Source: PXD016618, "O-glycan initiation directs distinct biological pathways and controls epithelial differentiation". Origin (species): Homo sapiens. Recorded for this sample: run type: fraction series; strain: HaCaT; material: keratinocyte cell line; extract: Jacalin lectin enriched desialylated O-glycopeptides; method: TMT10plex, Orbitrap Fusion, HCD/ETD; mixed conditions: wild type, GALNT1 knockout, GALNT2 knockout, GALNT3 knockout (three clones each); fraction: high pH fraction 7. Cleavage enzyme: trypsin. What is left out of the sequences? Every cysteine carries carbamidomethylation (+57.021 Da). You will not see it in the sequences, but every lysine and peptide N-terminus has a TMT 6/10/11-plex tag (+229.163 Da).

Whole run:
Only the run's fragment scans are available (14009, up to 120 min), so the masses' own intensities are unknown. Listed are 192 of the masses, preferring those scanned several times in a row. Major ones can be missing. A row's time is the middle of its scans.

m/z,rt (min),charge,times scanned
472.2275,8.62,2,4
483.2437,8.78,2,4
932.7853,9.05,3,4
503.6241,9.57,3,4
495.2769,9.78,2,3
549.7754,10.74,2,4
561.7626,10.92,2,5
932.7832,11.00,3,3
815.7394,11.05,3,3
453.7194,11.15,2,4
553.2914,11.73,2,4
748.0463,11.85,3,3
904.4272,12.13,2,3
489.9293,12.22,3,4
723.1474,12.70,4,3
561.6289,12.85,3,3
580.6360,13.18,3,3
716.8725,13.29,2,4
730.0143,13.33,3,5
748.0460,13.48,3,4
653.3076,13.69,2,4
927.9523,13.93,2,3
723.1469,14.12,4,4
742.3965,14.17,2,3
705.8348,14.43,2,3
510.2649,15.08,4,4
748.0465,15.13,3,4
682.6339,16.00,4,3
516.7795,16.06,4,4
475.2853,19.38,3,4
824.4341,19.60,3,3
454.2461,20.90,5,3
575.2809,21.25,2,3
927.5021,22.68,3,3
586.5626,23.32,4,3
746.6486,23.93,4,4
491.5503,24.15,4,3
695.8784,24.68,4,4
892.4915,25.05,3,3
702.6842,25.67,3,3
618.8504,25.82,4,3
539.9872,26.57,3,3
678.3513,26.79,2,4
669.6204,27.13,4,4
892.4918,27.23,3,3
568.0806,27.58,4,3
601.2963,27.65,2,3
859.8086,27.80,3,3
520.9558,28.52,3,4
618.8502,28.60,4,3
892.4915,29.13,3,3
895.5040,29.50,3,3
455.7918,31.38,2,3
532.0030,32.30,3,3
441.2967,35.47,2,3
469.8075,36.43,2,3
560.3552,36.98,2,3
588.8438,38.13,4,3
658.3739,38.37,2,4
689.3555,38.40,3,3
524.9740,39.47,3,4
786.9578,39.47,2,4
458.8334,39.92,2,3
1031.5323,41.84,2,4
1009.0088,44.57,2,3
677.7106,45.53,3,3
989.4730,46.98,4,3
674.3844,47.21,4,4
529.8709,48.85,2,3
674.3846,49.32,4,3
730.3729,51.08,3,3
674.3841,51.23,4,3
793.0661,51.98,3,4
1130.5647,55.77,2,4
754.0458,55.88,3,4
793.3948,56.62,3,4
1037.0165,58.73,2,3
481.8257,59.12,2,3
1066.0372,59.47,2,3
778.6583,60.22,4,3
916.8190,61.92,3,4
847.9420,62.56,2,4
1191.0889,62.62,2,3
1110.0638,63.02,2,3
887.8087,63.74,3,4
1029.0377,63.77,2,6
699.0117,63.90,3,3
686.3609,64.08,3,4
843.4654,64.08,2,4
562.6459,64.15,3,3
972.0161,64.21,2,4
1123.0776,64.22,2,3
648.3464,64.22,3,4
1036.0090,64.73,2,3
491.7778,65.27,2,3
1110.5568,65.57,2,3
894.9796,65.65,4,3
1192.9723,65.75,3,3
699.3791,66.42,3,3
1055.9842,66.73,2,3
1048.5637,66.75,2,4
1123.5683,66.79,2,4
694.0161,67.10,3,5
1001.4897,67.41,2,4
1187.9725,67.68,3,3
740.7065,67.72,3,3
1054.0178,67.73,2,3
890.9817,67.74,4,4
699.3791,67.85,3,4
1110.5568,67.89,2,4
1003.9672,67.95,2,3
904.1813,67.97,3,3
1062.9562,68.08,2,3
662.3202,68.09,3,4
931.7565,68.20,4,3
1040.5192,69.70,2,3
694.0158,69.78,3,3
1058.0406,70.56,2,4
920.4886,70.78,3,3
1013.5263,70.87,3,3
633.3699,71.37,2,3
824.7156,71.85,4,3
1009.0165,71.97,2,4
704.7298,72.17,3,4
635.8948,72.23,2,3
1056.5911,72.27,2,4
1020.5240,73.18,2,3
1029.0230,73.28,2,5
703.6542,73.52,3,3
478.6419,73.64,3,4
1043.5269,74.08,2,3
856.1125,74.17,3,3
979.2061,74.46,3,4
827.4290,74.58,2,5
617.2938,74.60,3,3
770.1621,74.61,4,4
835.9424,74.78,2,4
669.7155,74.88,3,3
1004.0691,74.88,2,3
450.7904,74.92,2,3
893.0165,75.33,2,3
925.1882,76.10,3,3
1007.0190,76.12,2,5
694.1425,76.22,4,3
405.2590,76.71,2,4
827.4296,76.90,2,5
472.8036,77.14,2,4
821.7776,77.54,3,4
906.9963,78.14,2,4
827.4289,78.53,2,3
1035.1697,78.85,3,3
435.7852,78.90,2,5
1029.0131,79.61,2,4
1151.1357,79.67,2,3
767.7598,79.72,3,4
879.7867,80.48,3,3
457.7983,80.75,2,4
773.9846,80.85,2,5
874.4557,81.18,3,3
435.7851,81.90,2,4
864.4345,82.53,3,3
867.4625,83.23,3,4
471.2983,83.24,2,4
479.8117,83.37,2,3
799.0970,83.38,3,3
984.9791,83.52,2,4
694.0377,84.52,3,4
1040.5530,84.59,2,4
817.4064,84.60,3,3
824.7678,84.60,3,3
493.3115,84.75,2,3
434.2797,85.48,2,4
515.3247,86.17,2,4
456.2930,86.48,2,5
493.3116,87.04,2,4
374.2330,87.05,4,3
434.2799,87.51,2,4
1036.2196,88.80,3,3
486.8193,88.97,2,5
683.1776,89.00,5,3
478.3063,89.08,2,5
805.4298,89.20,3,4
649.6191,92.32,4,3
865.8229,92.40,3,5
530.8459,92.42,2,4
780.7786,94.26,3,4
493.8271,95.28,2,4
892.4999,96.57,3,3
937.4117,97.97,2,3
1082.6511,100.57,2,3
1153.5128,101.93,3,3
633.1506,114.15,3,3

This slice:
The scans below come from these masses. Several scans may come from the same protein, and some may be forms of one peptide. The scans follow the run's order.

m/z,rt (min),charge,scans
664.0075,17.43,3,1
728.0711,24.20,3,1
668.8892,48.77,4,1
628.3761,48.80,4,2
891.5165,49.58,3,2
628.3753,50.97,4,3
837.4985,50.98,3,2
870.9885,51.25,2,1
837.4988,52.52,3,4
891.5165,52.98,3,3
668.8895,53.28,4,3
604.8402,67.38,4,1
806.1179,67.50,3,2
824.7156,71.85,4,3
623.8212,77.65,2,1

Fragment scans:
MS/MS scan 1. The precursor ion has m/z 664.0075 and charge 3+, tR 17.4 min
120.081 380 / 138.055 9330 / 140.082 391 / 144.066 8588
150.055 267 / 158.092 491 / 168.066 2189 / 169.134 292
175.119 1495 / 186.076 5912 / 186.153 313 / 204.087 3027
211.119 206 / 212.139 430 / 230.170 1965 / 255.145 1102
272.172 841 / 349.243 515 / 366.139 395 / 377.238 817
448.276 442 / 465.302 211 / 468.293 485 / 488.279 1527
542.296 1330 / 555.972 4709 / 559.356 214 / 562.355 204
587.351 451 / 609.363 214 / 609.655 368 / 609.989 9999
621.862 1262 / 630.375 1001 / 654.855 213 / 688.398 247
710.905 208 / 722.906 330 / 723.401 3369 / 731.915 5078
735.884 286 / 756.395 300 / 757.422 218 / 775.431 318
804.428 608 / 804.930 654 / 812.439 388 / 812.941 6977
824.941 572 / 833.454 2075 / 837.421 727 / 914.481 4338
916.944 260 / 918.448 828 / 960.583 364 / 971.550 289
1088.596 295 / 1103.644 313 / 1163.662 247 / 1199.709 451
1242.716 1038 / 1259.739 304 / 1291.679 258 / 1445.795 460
Plausible peptides:
1. FARTSPVPR, carrying O-linked sugar of composition HexNAc2Hex2 (+730.264 Da) at an undetermined site - high
Source protein: Cadherin-13 (CDH13, P55290)
Interpreted peaks: oxonium HexNAc fragment 138.055, oxonium HexNAc fragment 144.066, oxonium HexNAc-H2O 186.076, Y1++ 731.915, oxonium HexNAc 204.087, oxonium HexNAc-2H2O 168.066, intact tag 230.170, Y1+++ 488.279, y1 175.119, y2-NH3 255.145, Y0++ 630.375, y2 272.172, b1 377.238, a1 349.243, y1-NH3 158.092, y4 468.293, b3-NH3 587.351, b2 448.276, oxonium HexHexNAc 366.139, imm. F 120.081, b5-NH3 775.431, Y0 1259.739, b7-NH3 971.550, b4-NH3 688.398

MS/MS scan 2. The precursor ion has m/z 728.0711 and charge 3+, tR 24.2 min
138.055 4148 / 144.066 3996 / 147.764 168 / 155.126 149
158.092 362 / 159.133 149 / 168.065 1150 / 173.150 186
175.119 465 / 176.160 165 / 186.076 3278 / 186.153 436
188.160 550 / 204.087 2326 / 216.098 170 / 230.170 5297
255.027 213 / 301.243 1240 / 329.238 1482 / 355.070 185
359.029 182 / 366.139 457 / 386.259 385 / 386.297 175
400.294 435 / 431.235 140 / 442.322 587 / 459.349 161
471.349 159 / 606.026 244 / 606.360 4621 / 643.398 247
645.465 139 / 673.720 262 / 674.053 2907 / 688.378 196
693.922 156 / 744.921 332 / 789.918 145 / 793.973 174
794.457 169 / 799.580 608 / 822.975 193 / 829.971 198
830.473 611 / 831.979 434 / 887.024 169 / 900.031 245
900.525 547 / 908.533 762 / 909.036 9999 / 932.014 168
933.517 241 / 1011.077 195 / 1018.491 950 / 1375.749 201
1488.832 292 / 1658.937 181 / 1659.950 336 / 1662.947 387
Plausible peptides:
1. VIKPTSSNTAQGR, carrying O-linked sugar of composition HexNAc1Hex1 (+365.132 Da) at an undetermined site - high
Source protein: Testican-1 (SPOCK1, Q08629)
Interpreted peaks: Y0++ 909.036, intact tag 230.170, Y0+++ 606.360, oxonium HexNAc fragment 138.055, oxonium HexNAc fragment 144.066, oxonium HexNAc-H2O 186.076, Y1+++ 674.053, oxonium HexNAc 204.087, b1 329.238, a1 301.243, oxonium HexNAc-2H2O 168.065, y10 1018.491, b3 799.580, b2 442.322, y1 175.119, oxonium HexHexNAc 366.139, b3++ 400.294, y1-NH3 158.092, y12++ 744.921, y12 1488.832, b8++ 643.398, y11 1375.749, y11++ 688.378, int. NT 216.098, int. IK 471.349, b9++ 693.922, y4 431.235

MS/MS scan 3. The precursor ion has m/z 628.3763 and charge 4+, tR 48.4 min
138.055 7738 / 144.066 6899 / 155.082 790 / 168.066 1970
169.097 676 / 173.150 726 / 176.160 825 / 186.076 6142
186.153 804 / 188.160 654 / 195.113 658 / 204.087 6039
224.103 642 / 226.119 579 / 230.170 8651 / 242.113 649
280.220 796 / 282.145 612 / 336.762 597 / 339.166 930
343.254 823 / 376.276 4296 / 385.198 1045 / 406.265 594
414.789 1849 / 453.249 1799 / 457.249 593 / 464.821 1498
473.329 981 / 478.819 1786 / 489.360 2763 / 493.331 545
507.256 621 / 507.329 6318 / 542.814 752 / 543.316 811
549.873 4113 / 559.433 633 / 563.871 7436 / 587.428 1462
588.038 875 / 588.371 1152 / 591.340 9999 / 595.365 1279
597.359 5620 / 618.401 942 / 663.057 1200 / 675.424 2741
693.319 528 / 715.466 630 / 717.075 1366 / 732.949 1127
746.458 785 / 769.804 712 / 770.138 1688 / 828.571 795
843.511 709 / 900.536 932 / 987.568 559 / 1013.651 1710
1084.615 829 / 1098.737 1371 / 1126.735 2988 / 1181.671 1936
Plausible peptides:
1. KLQQGIPPS[Glycan:O-HexNAc1]GPAGELK - high
Source protein: Nucleobindin-2 (NUCB2, P80303)
Interpreted peaks: y10++ 591.340, intact tag 230.170, oxonium HexNAc fragment 138.055, b6++ 563.871, oxonium HexNAc fragment 144.066, b5++ 507.329, oxonium HexNAc-H2O 186.076, oxonium HexNAc 204.087, y1 376.276, b6 1126.735, y2 489.360, y4 675.424, oxonium HexNAc-2H2O 168.066, y10 1181.671, b3++ 414.789, b4++ 478.819, b5 1013.651, Y0+++ M+1 770.138, b1 587.428, a6 1098.737, b10++ 732.949, y3 618.401, y7 900.536, int. PPSG 339.166, y9 1084.615, y9++ M+1 543.316, b3 828.571, int. GP 155.082, y5 746.458, y9++ 542.814, Y0+++ 769.804, y6 843.511, int. PA 169.097, int. PP 195.113, int. PSG 242.113, int. PSG-H2O 224.103, a1 559.433, int. PPSGPA 507.256, int. PPS 282.145, int. GPA 226.119, y8 987.568

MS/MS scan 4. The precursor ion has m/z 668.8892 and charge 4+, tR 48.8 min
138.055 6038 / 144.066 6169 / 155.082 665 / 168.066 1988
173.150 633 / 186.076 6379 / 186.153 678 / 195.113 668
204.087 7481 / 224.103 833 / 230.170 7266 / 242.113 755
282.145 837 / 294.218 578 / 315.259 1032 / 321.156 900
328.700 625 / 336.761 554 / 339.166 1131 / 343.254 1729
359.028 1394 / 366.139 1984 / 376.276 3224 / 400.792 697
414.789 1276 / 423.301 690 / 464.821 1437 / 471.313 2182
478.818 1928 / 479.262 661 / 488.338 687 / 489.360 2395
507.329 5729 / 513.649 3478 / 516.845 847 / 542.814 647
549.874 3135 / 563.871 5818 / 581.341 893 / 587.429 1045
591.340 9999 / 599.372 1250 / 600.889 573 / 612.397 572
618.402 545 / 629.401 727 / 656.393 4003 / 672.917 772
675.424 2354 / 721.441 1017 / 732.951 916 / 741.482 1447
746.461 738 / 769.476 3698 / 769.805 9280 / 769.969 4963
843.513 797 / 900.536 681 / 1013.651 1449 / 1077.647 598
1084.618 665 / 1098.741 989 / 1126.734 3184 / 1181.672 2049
Plausible peptides:
1. KLQQGIPPS[Glycan:O-HexNAc1Hex1]GPAGELK - high
Source protein: Nucleobindin-2 (NUCB2, P80303)
Interpreted peaks: y10++ 591.340, Y0+++ 769.805, oxonium HexNAc 204.087, intact tag 230.170, oxonium HexNAc-H2O 186.076, oxonium HexNAc fragment 144.066, oxonium HexNAc fragment 138.055, b6++ 563.871, b5++ 507.329, y1 376.276, b6 1126.734, y2 489.360, y4 675.424, y10 1181.672, oxonium HexNAc-2H2O 168.066, oxonium HexHexNAc 366.139, b4++ 478.818, b5 1013.651, b3++ 414.789, int. PPSG 339.166, b1 587.429, a6 1098.741, b10++ 732.951, int. PPS 282.145, int. PSG-H2O 224.103, y6 843.513, int. PSG 242.113, y5 746.461, y7 900.536, int. PP 195.113, int. GP 155.082, y9 1084.618, y9++ 542.814, b1++ 294.218, b7++ 612.397, y3 618.402

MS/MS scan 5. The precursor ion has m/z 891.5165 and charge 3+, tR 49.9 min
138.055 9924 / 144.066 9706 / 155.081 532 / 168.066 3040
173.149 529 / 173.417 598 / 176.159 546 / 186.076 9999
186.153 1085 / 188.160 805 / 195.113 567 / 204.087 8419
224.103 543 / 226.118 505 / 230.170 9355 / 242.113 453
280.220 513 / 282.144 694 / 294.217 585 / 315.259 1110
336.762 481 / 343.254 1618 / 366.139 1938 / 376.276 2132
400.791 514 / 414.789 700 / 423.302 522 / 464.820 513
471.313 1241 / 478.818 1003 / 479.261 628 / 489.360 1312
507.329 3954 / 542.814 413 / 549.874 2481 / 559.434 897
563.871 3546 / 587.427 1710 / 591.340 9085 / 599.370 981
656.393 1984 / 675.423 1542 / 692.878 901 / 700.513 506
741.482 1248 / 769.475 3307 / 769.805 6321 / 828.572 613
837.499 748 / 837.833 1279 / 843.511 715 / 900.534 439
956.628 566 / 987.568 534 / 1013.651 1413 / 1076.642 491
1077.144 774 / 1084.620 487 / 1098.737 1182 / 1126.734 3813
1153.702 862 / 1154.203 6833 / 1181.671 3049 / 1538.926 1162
Plausible peptides:
1. KLQQGIPPS[Glycan:O-HexNAc1Hex1]GPAGELK - high
Source protein: Nucleobindin-2 (NUCB2, P80303)
Interpreted peaks: oxonium HexNAc-H2O 186.076, oxonium HexNAc fragment 138.055, oxonium HexNAc fragment 144.066, intact tag 230.170, y10++ 591.340, oxonium HexNAc 204.087, Y0++ 1154.203, Y0+++ 769.805, b5++ 507.329, b6 1126.734, b6++ 563.871, y10 1181.671, oxonium HexNAc-2H2O 168.066, y1 376.276, oxonium HexHexNAc 366.139, b1 587.427, y4 675.423, b5 1013.651, y2 489.360, Y1+++ M+1 837.833, a6 1098.737, b4++ 478.818, a1 559.434, Y1+++ 837.499, y6 843.511, b3++ 414.789, int. PPS 282.144, b3 828.572, b1++ 294.217, int. PP 195.113, b4 956.628, int. PSG-H2O 224.103, y8 987.568, int. GP 155.081, b2 700.513, int. GPA 226.118, y9 1084.620, int. PSG 242.113, y7 900.534, y9++ 542.814

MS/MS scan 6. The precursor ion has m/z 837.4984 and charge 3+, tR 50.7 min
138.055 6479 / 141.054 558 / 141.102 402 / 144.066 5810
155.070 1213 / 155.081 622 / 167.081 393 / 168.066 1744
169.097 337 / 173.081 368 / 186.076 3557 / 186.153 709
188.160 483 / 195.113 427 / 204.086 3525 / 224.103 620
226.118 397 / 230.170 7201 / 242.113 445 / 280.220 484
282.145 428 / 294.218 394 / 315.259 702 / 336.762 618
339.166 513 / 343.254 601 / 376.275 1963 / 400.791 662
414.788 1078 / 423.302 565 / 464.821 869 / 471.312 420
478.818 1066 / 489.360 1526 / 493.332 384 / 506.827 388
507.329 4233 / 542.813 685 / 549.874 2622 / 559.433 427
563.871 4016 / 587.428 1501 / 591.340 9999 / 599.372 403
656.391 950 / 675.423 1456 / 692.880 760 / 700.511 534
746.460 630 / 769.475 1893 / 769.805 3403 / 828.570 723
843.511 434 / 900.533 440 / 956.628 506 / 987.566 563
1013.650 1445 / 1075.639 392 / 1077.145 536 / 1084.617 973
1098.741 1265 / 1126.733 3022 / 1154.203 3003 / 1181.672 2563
Plausible peptides:
1. KLQQGIPPS[Glycan:O-HexNAc1]GPAGELK - high
Source protein: Nucleobindin-2 (NUCB2, P80303)
Interpreted peaks: y10++ 591.340, intact tag 230.170, oxonium HexNAc fragment 138.055, oxonium HexNAc fragment 144.066, b5++ 507.329, b6++ 563.871, oxonium HexNAc-H2O 186.076, oxonium HexNAc 204.086, Y0+++ 769.805, b6 1126.733, Y0++ 1154.203, y10 1181.672, y1 376.275, oxonium HexNAc-2H2O 168.066, y2 489.360, b1 587.428, y4 675.423, b5 1013.650, a6 1098.741, b3++ 414.788, b4++ 478.818, y9 1084.617, b3 828.570, y9++ 542.813, y5 746.460, int. GP 155.081, int. PSG-H2O 224.103, y8 987.566, b2 700.511, int. PPSG 339.166, b4 956.628, int. PSG 242.113, y7 900.533, y6 843.511, int. PPS 282.145, int. PP 195.113, a1 559.433, int. PA-CO 141.102, int. GPA 226.118, b1++ 294.218, int. PA 169.097

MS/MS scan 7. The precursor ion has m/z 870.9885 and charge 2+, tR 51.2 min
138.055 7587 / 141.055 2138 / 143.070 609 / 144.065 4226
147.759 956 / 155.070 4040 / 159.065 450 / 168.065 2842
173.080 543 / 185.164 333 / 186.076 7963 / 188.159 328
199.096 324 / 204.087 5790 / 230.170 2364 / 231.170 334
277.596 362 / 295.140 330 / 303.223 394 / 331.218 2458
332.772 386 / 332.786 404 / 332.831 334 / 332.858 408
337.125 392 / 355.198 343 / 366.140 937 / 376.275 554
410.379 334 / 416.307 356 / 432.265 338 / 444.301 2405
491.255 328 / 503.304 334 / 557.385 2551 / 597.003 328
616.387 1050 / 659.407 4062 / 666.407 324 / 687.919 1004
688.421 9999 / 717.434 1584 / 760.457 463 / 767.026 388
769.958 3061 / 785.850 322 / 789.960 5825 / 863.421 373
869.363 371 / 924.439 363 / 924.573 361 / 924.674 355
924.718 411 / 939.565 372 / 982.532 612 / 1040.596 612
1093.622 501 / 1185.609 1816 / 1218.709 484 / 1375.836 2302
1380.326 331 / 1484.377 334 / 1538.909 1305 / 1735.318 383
Plausible peptides:
1. TTALTPWK + O-linked sugar of composition HexNAc1Hex1 (+365.132 Da) (site open) - high
Source protein: Isoform 4 of Neurotrimin (NTM, Q9P121-4)
Interpreted peaks: Y0++ 688.421, oxonium HexNAc-H2O 186.076, oxonium HexNAc fragment 138.055, Y1++ 789.960, oxonium HexNAc 204.087, oxonium HexNAc fragment 144.065, y3 659.407, oxonium HexNAc-2H2O 168.065, b1 331.218, intact tag 230.170, Y0 1375.836, b5 717.434, b4 616.387, oxonium HexHexNAc 366.140, y1 376.275, y4 760.457, a1 303.223, b2 432.265, b3 503.304

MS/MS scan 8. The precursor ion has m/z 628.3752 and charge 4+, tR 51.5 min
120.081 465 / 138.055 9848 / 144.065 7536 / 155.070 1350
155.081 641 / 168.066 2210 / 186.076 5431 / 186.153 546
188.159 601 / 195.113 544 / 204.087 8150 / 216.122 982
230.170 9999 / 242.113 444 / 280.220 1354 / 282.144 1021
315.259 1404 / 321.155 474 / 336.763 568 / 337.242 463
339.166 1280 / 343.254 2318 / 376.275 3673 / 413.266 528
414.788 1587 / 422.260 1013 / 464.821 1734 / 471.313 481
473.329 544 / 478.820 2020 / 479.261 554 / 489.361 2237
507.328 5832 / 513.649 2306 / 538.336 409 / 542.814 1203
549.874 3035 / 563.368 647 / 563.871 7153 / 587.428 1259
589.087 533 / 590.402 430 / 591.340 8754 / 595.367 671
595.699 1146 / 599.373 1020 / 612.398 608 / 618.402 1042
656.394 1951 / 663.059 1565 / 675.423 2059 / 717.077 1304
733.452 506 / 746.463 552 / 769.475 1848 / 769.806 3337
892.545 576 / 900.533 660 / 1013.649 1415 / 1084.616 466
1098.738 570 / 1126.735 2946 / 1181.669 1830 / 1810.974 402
Plausible peptides:
1. KLQQGIPPS[Glycan:O-HexNAc1]GPAGELK - high
Source protein: Nucleobindin-2 (NUCB2, P80303)
Interpreted peaks: intact tag 230.170, oxonium HexNAc fragment 138.055, y10++ 591.340, oxonium HexNAc 204.087, oxonium HexNAc fragment 144.065, b6++ 563.871, b5++ 507.328, oxonium HexNAc-H2O 186.076, y1 376.275, Y0+++ 769.806, b6 1126.735, y2 489.361, oxonium HexNAc-2H2O 168.066, y4 675.423, b4++ 478.820, y10 1181.669, b3++ 414.788, b5 1013.649, int. PPSG 339.166, b1 587.428, y9++ 542.814, y3 618.402, int. PPS 282.144, y6++ 422.260, y7 900.533, int. GP 155.081, b7++ 612.398, a6 1098.738, y5 746.463, int. PP 195.113, y9 1084.616, int. PSG 242.113

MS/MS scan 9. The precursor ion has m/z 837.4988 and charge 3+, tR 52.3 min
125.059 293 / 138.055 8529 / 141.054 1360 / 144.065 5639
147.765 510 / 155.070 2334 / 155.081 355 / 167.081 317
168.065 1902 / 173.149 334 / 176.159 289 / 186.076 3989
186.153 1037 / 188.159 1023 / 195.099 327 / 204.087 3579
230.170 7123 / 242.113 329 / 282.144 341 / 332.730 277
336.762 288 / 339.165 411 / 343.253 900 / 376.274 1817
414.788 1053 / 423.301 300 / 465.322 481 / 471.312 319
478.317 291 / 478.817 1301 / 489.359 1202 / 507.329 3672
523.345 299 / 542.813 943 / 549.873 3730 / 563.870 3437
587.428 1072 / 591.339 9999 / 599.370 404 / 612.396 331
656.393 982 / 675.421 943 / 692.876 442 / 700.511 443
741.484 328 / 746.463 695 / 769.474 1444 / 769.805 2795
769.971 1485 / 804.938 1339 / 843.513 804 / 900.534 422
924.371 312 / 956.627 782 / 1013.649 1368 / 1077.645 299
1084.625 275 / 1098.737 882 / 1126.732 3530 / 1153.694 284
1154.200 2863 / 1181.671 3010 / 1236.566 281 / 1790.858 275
Plausible peptides:
1. KLQQGIPPS[Glycan:O-HexNAc1]GPAGELK - high
Source protein: Nucleobindin-2 (NUCB2, P80303)
Interpreted peaks: y10++ 591.339, oxonium HexNAc fragment 138.055, intact tag 230.170, oxonium HexNAc fragment 144.065, oxonium HexNAc-H2O 186.076, b5++ 507.329, oxonium HexNAc 204.087, b6 1126.732, b6++ 563.870, y10 1181.671, Y0++ 1154.200, Y0+++ 769.805, oxonium HexNAc-2H2O 168.065, y1 376.274, b5 1013.649, b4++ 478.817, y2 489.359, b1 587.428, b3++ 414.788, y9++ 542.813, y4 675.421, a6 1098.737, y6 843.513, b4 956.627, y5 746.463, b2 700.511, y7 900.534, int. PPSG 339.165, int. GP 155.081, int. PPS 282.144, b7++ 612.396, int. PSG 242.113, y9 1084.625

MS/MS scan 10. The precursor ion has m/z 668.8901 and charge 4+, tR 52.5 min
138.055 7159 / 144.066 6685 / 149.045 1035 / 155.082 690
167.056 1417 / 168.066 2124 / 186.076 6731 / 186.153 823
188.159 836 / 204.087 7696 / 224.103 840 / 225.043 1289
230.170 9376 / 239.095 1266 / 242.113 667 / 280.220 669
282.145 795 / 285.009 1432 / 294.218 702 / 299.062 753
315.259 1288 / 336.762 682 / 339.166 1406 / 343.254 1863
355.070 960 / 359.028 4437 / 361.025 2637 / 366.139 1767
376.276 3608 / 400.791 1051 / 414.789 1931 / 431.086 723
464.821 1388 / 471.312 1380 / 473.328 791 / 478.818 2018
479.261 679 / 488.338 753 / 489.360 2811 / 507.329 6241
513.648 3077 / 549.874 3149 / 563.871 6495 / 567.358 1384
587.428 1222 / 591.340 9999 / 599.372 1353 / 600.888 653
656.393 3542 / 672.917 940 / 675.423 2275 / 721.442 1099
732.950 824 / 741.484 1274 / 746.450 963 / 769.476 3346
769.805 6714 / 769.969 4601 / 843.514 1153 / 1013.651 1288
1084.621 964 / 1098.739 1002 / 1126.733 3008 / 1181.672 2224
Plausible peptides:
1. KLQQGIPPS[Glycan:O-HexNAc1Hex1]GPAGELK - high
Source protein: Nucleobindin-2 (NUCB2, P80303)
Interpreted peaks: y10++ 591.340, intact tag 230.170, oxonium HexNAc 204.087, oxonium HexNAc fragment 138.055, oxonium HexNAc-H2O 186.076, Y0+++ 769.805, oxonium HexNAc fragment 144.066, b6++ 563.871, b5++ 507.329, y1 376.276, b6 1126.733, y2 489.360, y4 675.423, y10 1181.672, oxonium HexNAc-2H2O 168.066, b4++ 478.818, b3++ 414.789, oxonium HexHexNAc 366.139, int. PPSG 339.166, b5 1013.651, b1 587.428, y6 843.514, a6 1098.739, y9 1084.621, int. PSG-H2O 224.103, b10++ 732.950, int. PPS 282.145, b1++ 294.218, int. GP 155.082, int. PSG 242.113

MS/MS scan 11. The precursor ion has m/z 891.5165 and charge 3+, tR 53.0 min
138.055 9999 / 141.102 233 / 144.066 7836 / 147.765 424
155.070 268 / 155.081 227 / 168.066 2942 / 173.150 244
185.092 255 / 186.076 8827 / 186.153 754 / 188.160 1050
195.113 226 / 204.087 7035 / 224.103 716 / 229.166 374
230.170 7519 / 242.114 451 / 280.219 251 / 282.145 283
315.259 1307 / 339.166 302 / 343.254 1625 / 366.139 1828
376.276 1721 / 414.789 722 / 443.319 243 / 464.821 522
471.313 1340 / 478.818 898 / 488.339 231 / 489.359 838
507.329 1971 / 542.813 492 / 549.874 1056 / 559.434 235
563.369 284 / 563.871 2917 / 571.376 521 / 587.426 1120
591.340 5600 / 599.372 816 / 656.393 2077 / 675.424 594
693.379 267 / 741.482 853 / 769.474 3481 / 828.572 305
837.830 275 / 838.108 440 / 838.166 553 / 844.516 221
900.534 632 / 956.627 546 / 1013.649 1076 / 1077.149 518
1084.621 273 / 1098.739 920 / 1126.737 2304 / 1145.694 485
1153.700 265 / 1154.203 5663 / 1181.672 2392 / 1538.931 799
Plausible peptides:
1. KLQQGIPPS[Glycan:O-HexNAc1Hex1]GPAGELK - high
Source protein: Nucleobindin-2 (NUCB2, P80303)
Interpreted peaks: oxonium HexNAc fragment 138.055, oxonium HexNAc-H2O 186.076, oxonium HexNAc fragment 144.066, intact tag 230.170, oxonium HexNAc 204.087, Y0++ 1154.203, y10++ 591.340, oxonium HexNAc-2H2O 168.066, b6++ 563.871, y10 1181.672, b6 1126.737, b5++ 507.329, oxonium HexHexNAc 366.139, y1 376.276, b1 587.426, b5 1013.649, a6 1098.739, b4++ 478.818, y2 489.359, b3++ 414.789, int. PSG-H2O 224.103, y7 900.534, y4 675.424, b4 956.627, y9++ 542.813, int. PSG 242.114, b3 828.572, int. PPSG 339.166, int. PPS 282.145, y9 1084.621, int. PS 185.092, a1 559.434, int. GP 155.081, int. PP 195.113

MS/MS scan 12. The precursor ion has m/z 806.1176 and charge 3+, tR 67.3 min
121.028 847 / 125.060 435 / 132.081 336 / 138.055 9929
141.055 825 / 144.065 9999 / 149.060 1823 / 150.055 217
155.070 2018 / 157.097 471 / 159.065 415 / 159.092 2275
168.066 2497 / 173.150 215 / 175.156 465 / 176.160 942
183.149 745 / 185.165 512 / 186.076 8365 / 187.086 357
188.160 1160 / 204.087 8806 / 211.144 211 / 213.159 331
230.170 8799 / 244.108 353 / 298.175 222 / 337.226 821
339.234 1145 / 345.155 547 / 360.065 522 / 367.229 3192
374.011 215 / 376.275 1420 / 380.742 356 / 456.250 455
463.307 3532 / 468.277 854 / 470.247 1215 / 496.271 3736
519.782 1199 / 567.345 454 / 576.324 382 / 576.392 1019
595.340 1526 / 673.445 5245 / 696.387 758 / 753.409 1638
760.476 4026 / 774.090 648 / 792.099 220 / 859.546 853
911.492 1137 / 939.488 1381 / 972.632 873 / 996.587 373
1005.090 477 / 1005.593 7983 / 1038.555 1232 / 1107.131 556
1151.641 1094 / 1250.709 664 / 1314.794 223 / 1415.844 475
Plausible peptides:
1. HEVTGWVLVSPLSK + O-linked sugar of composition HexNAc2 (+406.159 Da) (site open) - high
Source protein: Insulin-like growth factor-binding protein 7 (IGFBP7, Q16270)
Interpreted peaks: oxonium HexNAc fragment 144.065, oxonium HexNAc fragment 138.055, oxonium HexNAc 204.087, intact tag 230.170, oxonium HexNAc-H2O 186.076, Y0++ 1005.593, y4 673.445, y5 760.476, b2 496.271, y2 463.307, b1 367.229, oxonium HexNAc-2H2O 168.066, imm. W 159.092, b5 753.409, b3 595.340, y1 376.275, b6 939.488, b7 1038.555, b6++ 470.247, b7++ 519.782, a1 339.234, a6 911.492, b8 1151.641, y3 576.392, y7 972.632, a2 468.277, y6 859.546, y4++ 337.226, b4 696.387, int. PL-CO 183.149, b9 1250.709, Y1++ 1107.131, int. TGW 345.155, int. VL-CO 185.165, y11 1415.844, a3 567.345, b8++ 576.324, y5++ 380.742, int. GW 244.108, int. VL 213.159, y10 1314.794, b3++ 298.175, int. PL 211.144

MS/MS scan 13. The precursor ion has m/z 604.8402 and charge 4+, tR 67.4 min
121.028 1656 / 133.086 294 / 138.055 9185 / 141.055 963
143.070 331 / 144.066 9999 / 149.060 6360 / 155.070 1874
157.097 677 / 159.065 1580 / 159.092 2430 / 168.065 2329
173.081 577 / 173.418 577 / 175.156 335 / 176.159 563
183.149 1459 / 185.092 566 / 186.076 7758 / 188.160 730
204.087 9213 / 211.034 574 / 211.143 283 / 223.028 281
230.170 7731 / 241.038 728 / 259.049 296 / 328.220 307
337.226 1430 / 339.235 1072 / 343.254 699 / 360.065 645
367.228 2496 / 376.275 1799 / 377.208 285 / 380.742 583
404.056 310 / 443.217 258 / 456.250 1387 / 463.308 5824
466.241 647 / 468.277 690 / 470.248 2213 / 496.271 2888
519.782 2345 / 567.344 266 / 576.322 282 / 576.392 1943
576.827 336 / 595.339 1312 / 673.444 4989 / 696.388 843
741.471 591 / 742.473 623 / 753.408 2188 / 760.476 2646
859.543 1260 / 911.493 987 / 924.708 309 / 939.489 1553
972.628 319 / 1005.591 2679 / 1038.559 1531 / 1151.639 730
Plausible peptides:
1. HEVTGWVLVSPLSK plus O-linked sugar of composition HexNAc2 (+406.159 Da), site not determined - high
Source protein: Insulin-like growth factor-binding protein 7 (IGFBP7, Q16270)
Interpreted peaks: oxonium HexNAc fragment 144.066, oxonium HexNAc 204.087, oxonium HexNAc fragment 138.055, oxonium HexNAc-H2O 186.076, intact tag 230.170, y2 463.308, y4 673.444, b2 496.271, Y0++ 1005.591, y5 760.476, b1 367.228, imm. W 159.092, b7++ 519.782, oxonium HexNAc-2H2O 168.065, b6++ 470.248, b5 753.408, y3 576.392, y1 376.275, b6 939.489, b7 1038.559, int. PL-CO 183.149, y4++ 337.226, b3 595.339, y6 859.543, a1 339.235, a6 911.493, b4 696.388, b8 1151.639, a2 468.277, int. SP-CO 157.097, y5-H2O 742.473, y5++ 380.742, int. SP 185.092, b8++ M+1 576.827, y7 972.628, y4-H2O++ 328.220, b5++ 377.208, int. PL 211.143, b8++ 576.322, a3 567.344

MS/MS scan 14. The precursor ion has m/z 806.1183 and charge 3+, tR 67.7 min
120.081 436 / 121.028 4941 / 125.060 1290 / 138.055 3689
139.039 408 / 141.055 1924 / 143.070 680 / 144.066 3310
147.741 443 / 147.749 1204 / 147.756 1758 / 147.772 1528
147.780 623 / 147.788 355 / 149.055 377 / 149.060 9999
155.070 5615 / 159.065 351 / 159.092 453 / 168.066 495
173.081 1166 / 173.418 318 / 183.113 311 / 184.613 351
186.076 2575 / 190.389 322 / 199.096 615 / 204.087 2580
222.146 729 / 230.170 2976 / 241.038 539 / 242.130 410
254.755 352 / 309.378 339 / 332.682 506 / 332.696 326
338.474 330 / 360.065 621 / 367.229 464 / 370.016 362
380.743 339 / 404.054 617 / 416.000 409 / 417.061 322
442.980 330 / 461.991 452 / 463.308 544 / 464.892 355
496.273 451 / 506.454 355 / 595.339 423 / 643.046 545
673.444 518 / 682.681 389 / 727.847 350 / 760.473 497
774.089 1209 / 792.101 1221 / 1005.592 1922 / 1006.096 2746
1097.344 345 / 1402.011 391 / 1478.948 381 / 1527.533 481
Plausible peptides:
1. HEVTGWVLVSPLSK with O-linked sugar of composition HexNAc2 (+406.159 Da) (unlocalised) - high
Source protein: Insulin-like growth factor-binding protein 7 (IGFBP7, Q16270)
Interpreted peaks: oxonium HexNAc fragment 138.055, oxonium HexNAc fragment 144.066, intact tag 230.170, Y0++ M+1 1006.096, oxonium HexNAc 204.087, oxonium HexNAc-H2O 186.076, Y0++ 1005.592, y2 463.308, y4 673.444, y5 760.473, oxonium HexNAc-2H2O 168.066, b1 367.229, imm. W 159.092, b2 496.273, b3 595.339, y5++ 380.743

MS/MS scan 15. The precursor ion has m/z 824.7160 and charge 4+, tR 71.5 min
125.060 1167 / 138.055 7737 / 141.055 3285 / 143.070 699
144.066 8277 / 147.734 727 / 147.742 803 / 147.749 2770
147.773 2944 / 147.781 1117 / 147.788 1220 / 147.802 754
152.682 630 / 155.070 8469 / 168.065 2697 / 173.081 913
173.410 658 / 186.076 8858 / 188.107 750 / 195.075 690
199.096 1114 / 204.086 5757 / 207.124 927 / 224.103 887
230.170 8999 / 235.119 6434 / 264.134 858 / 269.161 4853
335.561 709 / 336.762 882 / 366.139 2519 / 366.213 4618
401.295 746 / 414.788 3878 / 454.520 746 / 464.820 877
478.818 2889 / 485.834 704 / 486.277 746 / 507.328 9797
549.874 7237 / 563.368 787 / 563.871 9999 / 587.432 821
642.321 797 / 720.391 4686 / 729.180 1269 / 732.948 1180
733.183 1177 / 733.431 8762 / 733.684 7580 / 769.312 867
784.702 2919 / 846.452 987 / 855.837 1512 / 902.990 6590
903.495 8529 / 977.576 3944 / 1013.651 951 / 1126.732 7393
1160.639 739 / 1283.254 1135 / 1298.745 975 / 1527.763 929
Plausible peptides:
1. KLQQGIPPS[Glycan:O-HexNAc1Hex1]GPAGELKFEPHI - high
Source protein: Nucleobindin-2 (NUCB2, P80303)
Interpreted peaks: b6++ 563.871, b5++ 507.328, intact tag 230.170, oxonium HexNAc-H2O 186.076, Y0++++ 733.431, y15++ M+1 903.495, oxonium HexNAc fragment 144.066, oxonium HexNAc fragment 138.055, Y0++++ M+1 733.684, b6 1126.732, y15++ 902.990, int. PH 235.119, oxonium HexNAc 204.086, y2 269.161, y3 366.213, Y0+++ 977.576, b3++ 414.788, b4++ 478.818, oxonium HexNAc-2H2O 168.065, oxonium HexHexNAc 366.139, b18+++ 855.837, b10++ 732.948, b18++ 1283.254, b5 1013.651, int. PH-CO 207.124, b1 587.432, y5 642.321

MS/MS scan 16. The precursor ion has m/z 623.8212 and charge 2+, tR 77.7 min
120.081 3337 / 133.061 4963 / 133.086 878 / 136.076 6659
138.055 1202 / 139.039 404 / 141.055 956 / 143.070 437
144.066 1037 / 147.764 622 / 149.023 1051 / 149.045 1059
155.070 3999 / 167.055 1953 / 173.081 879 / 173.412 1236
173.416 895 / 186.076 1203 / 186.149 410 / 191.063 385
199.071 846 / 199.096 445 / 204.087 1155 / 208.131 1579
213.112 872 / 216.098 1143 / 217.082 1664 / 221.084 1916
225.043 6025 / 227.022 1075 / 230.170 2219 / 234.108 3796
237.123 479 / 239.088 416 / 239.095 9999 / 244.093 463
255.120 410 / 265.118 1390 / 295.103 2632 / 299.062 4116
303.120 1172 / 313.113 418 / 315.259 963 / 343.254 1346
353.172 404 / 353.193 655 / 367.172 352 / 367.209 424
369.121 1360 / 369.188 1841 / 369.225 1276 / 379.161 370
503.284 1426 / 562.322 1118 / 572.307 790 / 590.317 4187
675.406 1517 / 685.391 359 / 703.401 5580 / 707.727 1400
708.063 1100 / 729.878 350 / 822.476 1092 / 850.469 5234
Plausible peptides:
1. LCSLFYTN - very high
Source protein: Matrin-3 (MATR3, P43243)
Interpreted peaks: imm. Y 136.076, b4 703.401, b5 850.469, y1 133.061, b3 590.317, y2 234.108, imm. F 120.081, intact tag 230.170, y2-NH3 217.082, a4 675.406, b2 503.284, b1 343.254, y2-H2O 216.098, a3 562.322, a5 822.476, a1 315.259, b3-H2O 572.307, y3-H2O 379.161, b4-H2O 685.391

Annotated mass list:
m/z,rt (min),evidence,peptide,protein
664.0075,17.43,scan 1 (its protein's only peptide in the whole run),"FARTSPVPR and O-linked sugar of composition HexNAc2Hex2 (+730.264 Da), position not fixed by the fragments",CDH13 (rests on one peptide)
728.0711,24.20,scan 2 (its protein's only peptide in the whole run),VIKPTSSNTAQGR with O-linked sugar of composition HexNAc1Hex1 (+365.132 Da) (unlocalised),SPOCK1 (rests on one peptide)
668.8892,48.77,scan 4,KLQQGIPPS[Glycan:O-HexNAc1Hex1]GPAGELK,NUCB2
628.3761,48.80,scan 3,KLQQGIPPS[Glycan:O-HexNAc1]GPAGELK,NUCB2
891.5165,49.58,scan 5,KLQQGIPPS[Glycan:O-HexNAc1Hex1]GPAGELK,NUCB2
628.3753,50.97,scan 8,KLQQGIPPS[Glycan:O-HexNAc1]GPAGELK,NUCB2
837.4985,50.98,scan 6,KLQQGIPPS[Glycan:O-HexNAc1]GPAGELK,NUCB2
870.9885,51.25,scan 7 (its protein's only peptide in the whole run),"TTALTPWK plus O-linked sugar of composition HexNAc1Hex1 (+365.132 Da), site not determined",NTM (rests on one peptide)
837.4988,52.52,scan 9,KLQQGIPPS[Glycan:O-HexNAc1]GPAGELK,NUCB2
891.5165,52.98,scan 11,KLQQGIPPS[Glycan:O-HexNAc1Hex1]GPAGELK,NUCB2
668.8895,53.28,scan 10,KLQQGIPPS[Glycan:O-HexNAc1Hex1]GPAGELK,NUCB2
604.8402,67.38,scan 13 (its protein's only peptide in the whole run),HEVTGWVLVSPLSK with O-linked sugar of composition HexNAc2 (+406.159 Da) (unlocalised),IGFBP7 (rests on one peptide)
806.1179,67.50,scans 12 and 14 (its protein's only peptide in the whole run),HEVTGWVLVSPLSK + O-linked sugar of composition HexNAc2 (+406.159 Da) (site open),IGFBP7 (rests on one peptide)
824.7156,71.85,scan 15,KLQQGIPPS[Glycan:O-HexNAc1Hex1]GPAGELKFEPHI,NUCB2
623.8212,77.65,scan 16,LCSLFYTN,MATR3

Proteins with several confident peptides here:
- Scans 3, 4, 5, 6, 8, 9, 10, 11 and 15: 2 peptides of Nucleobindin-2 (NUCB2, P80303). These scans cover residues 400-420 of its 420 residues.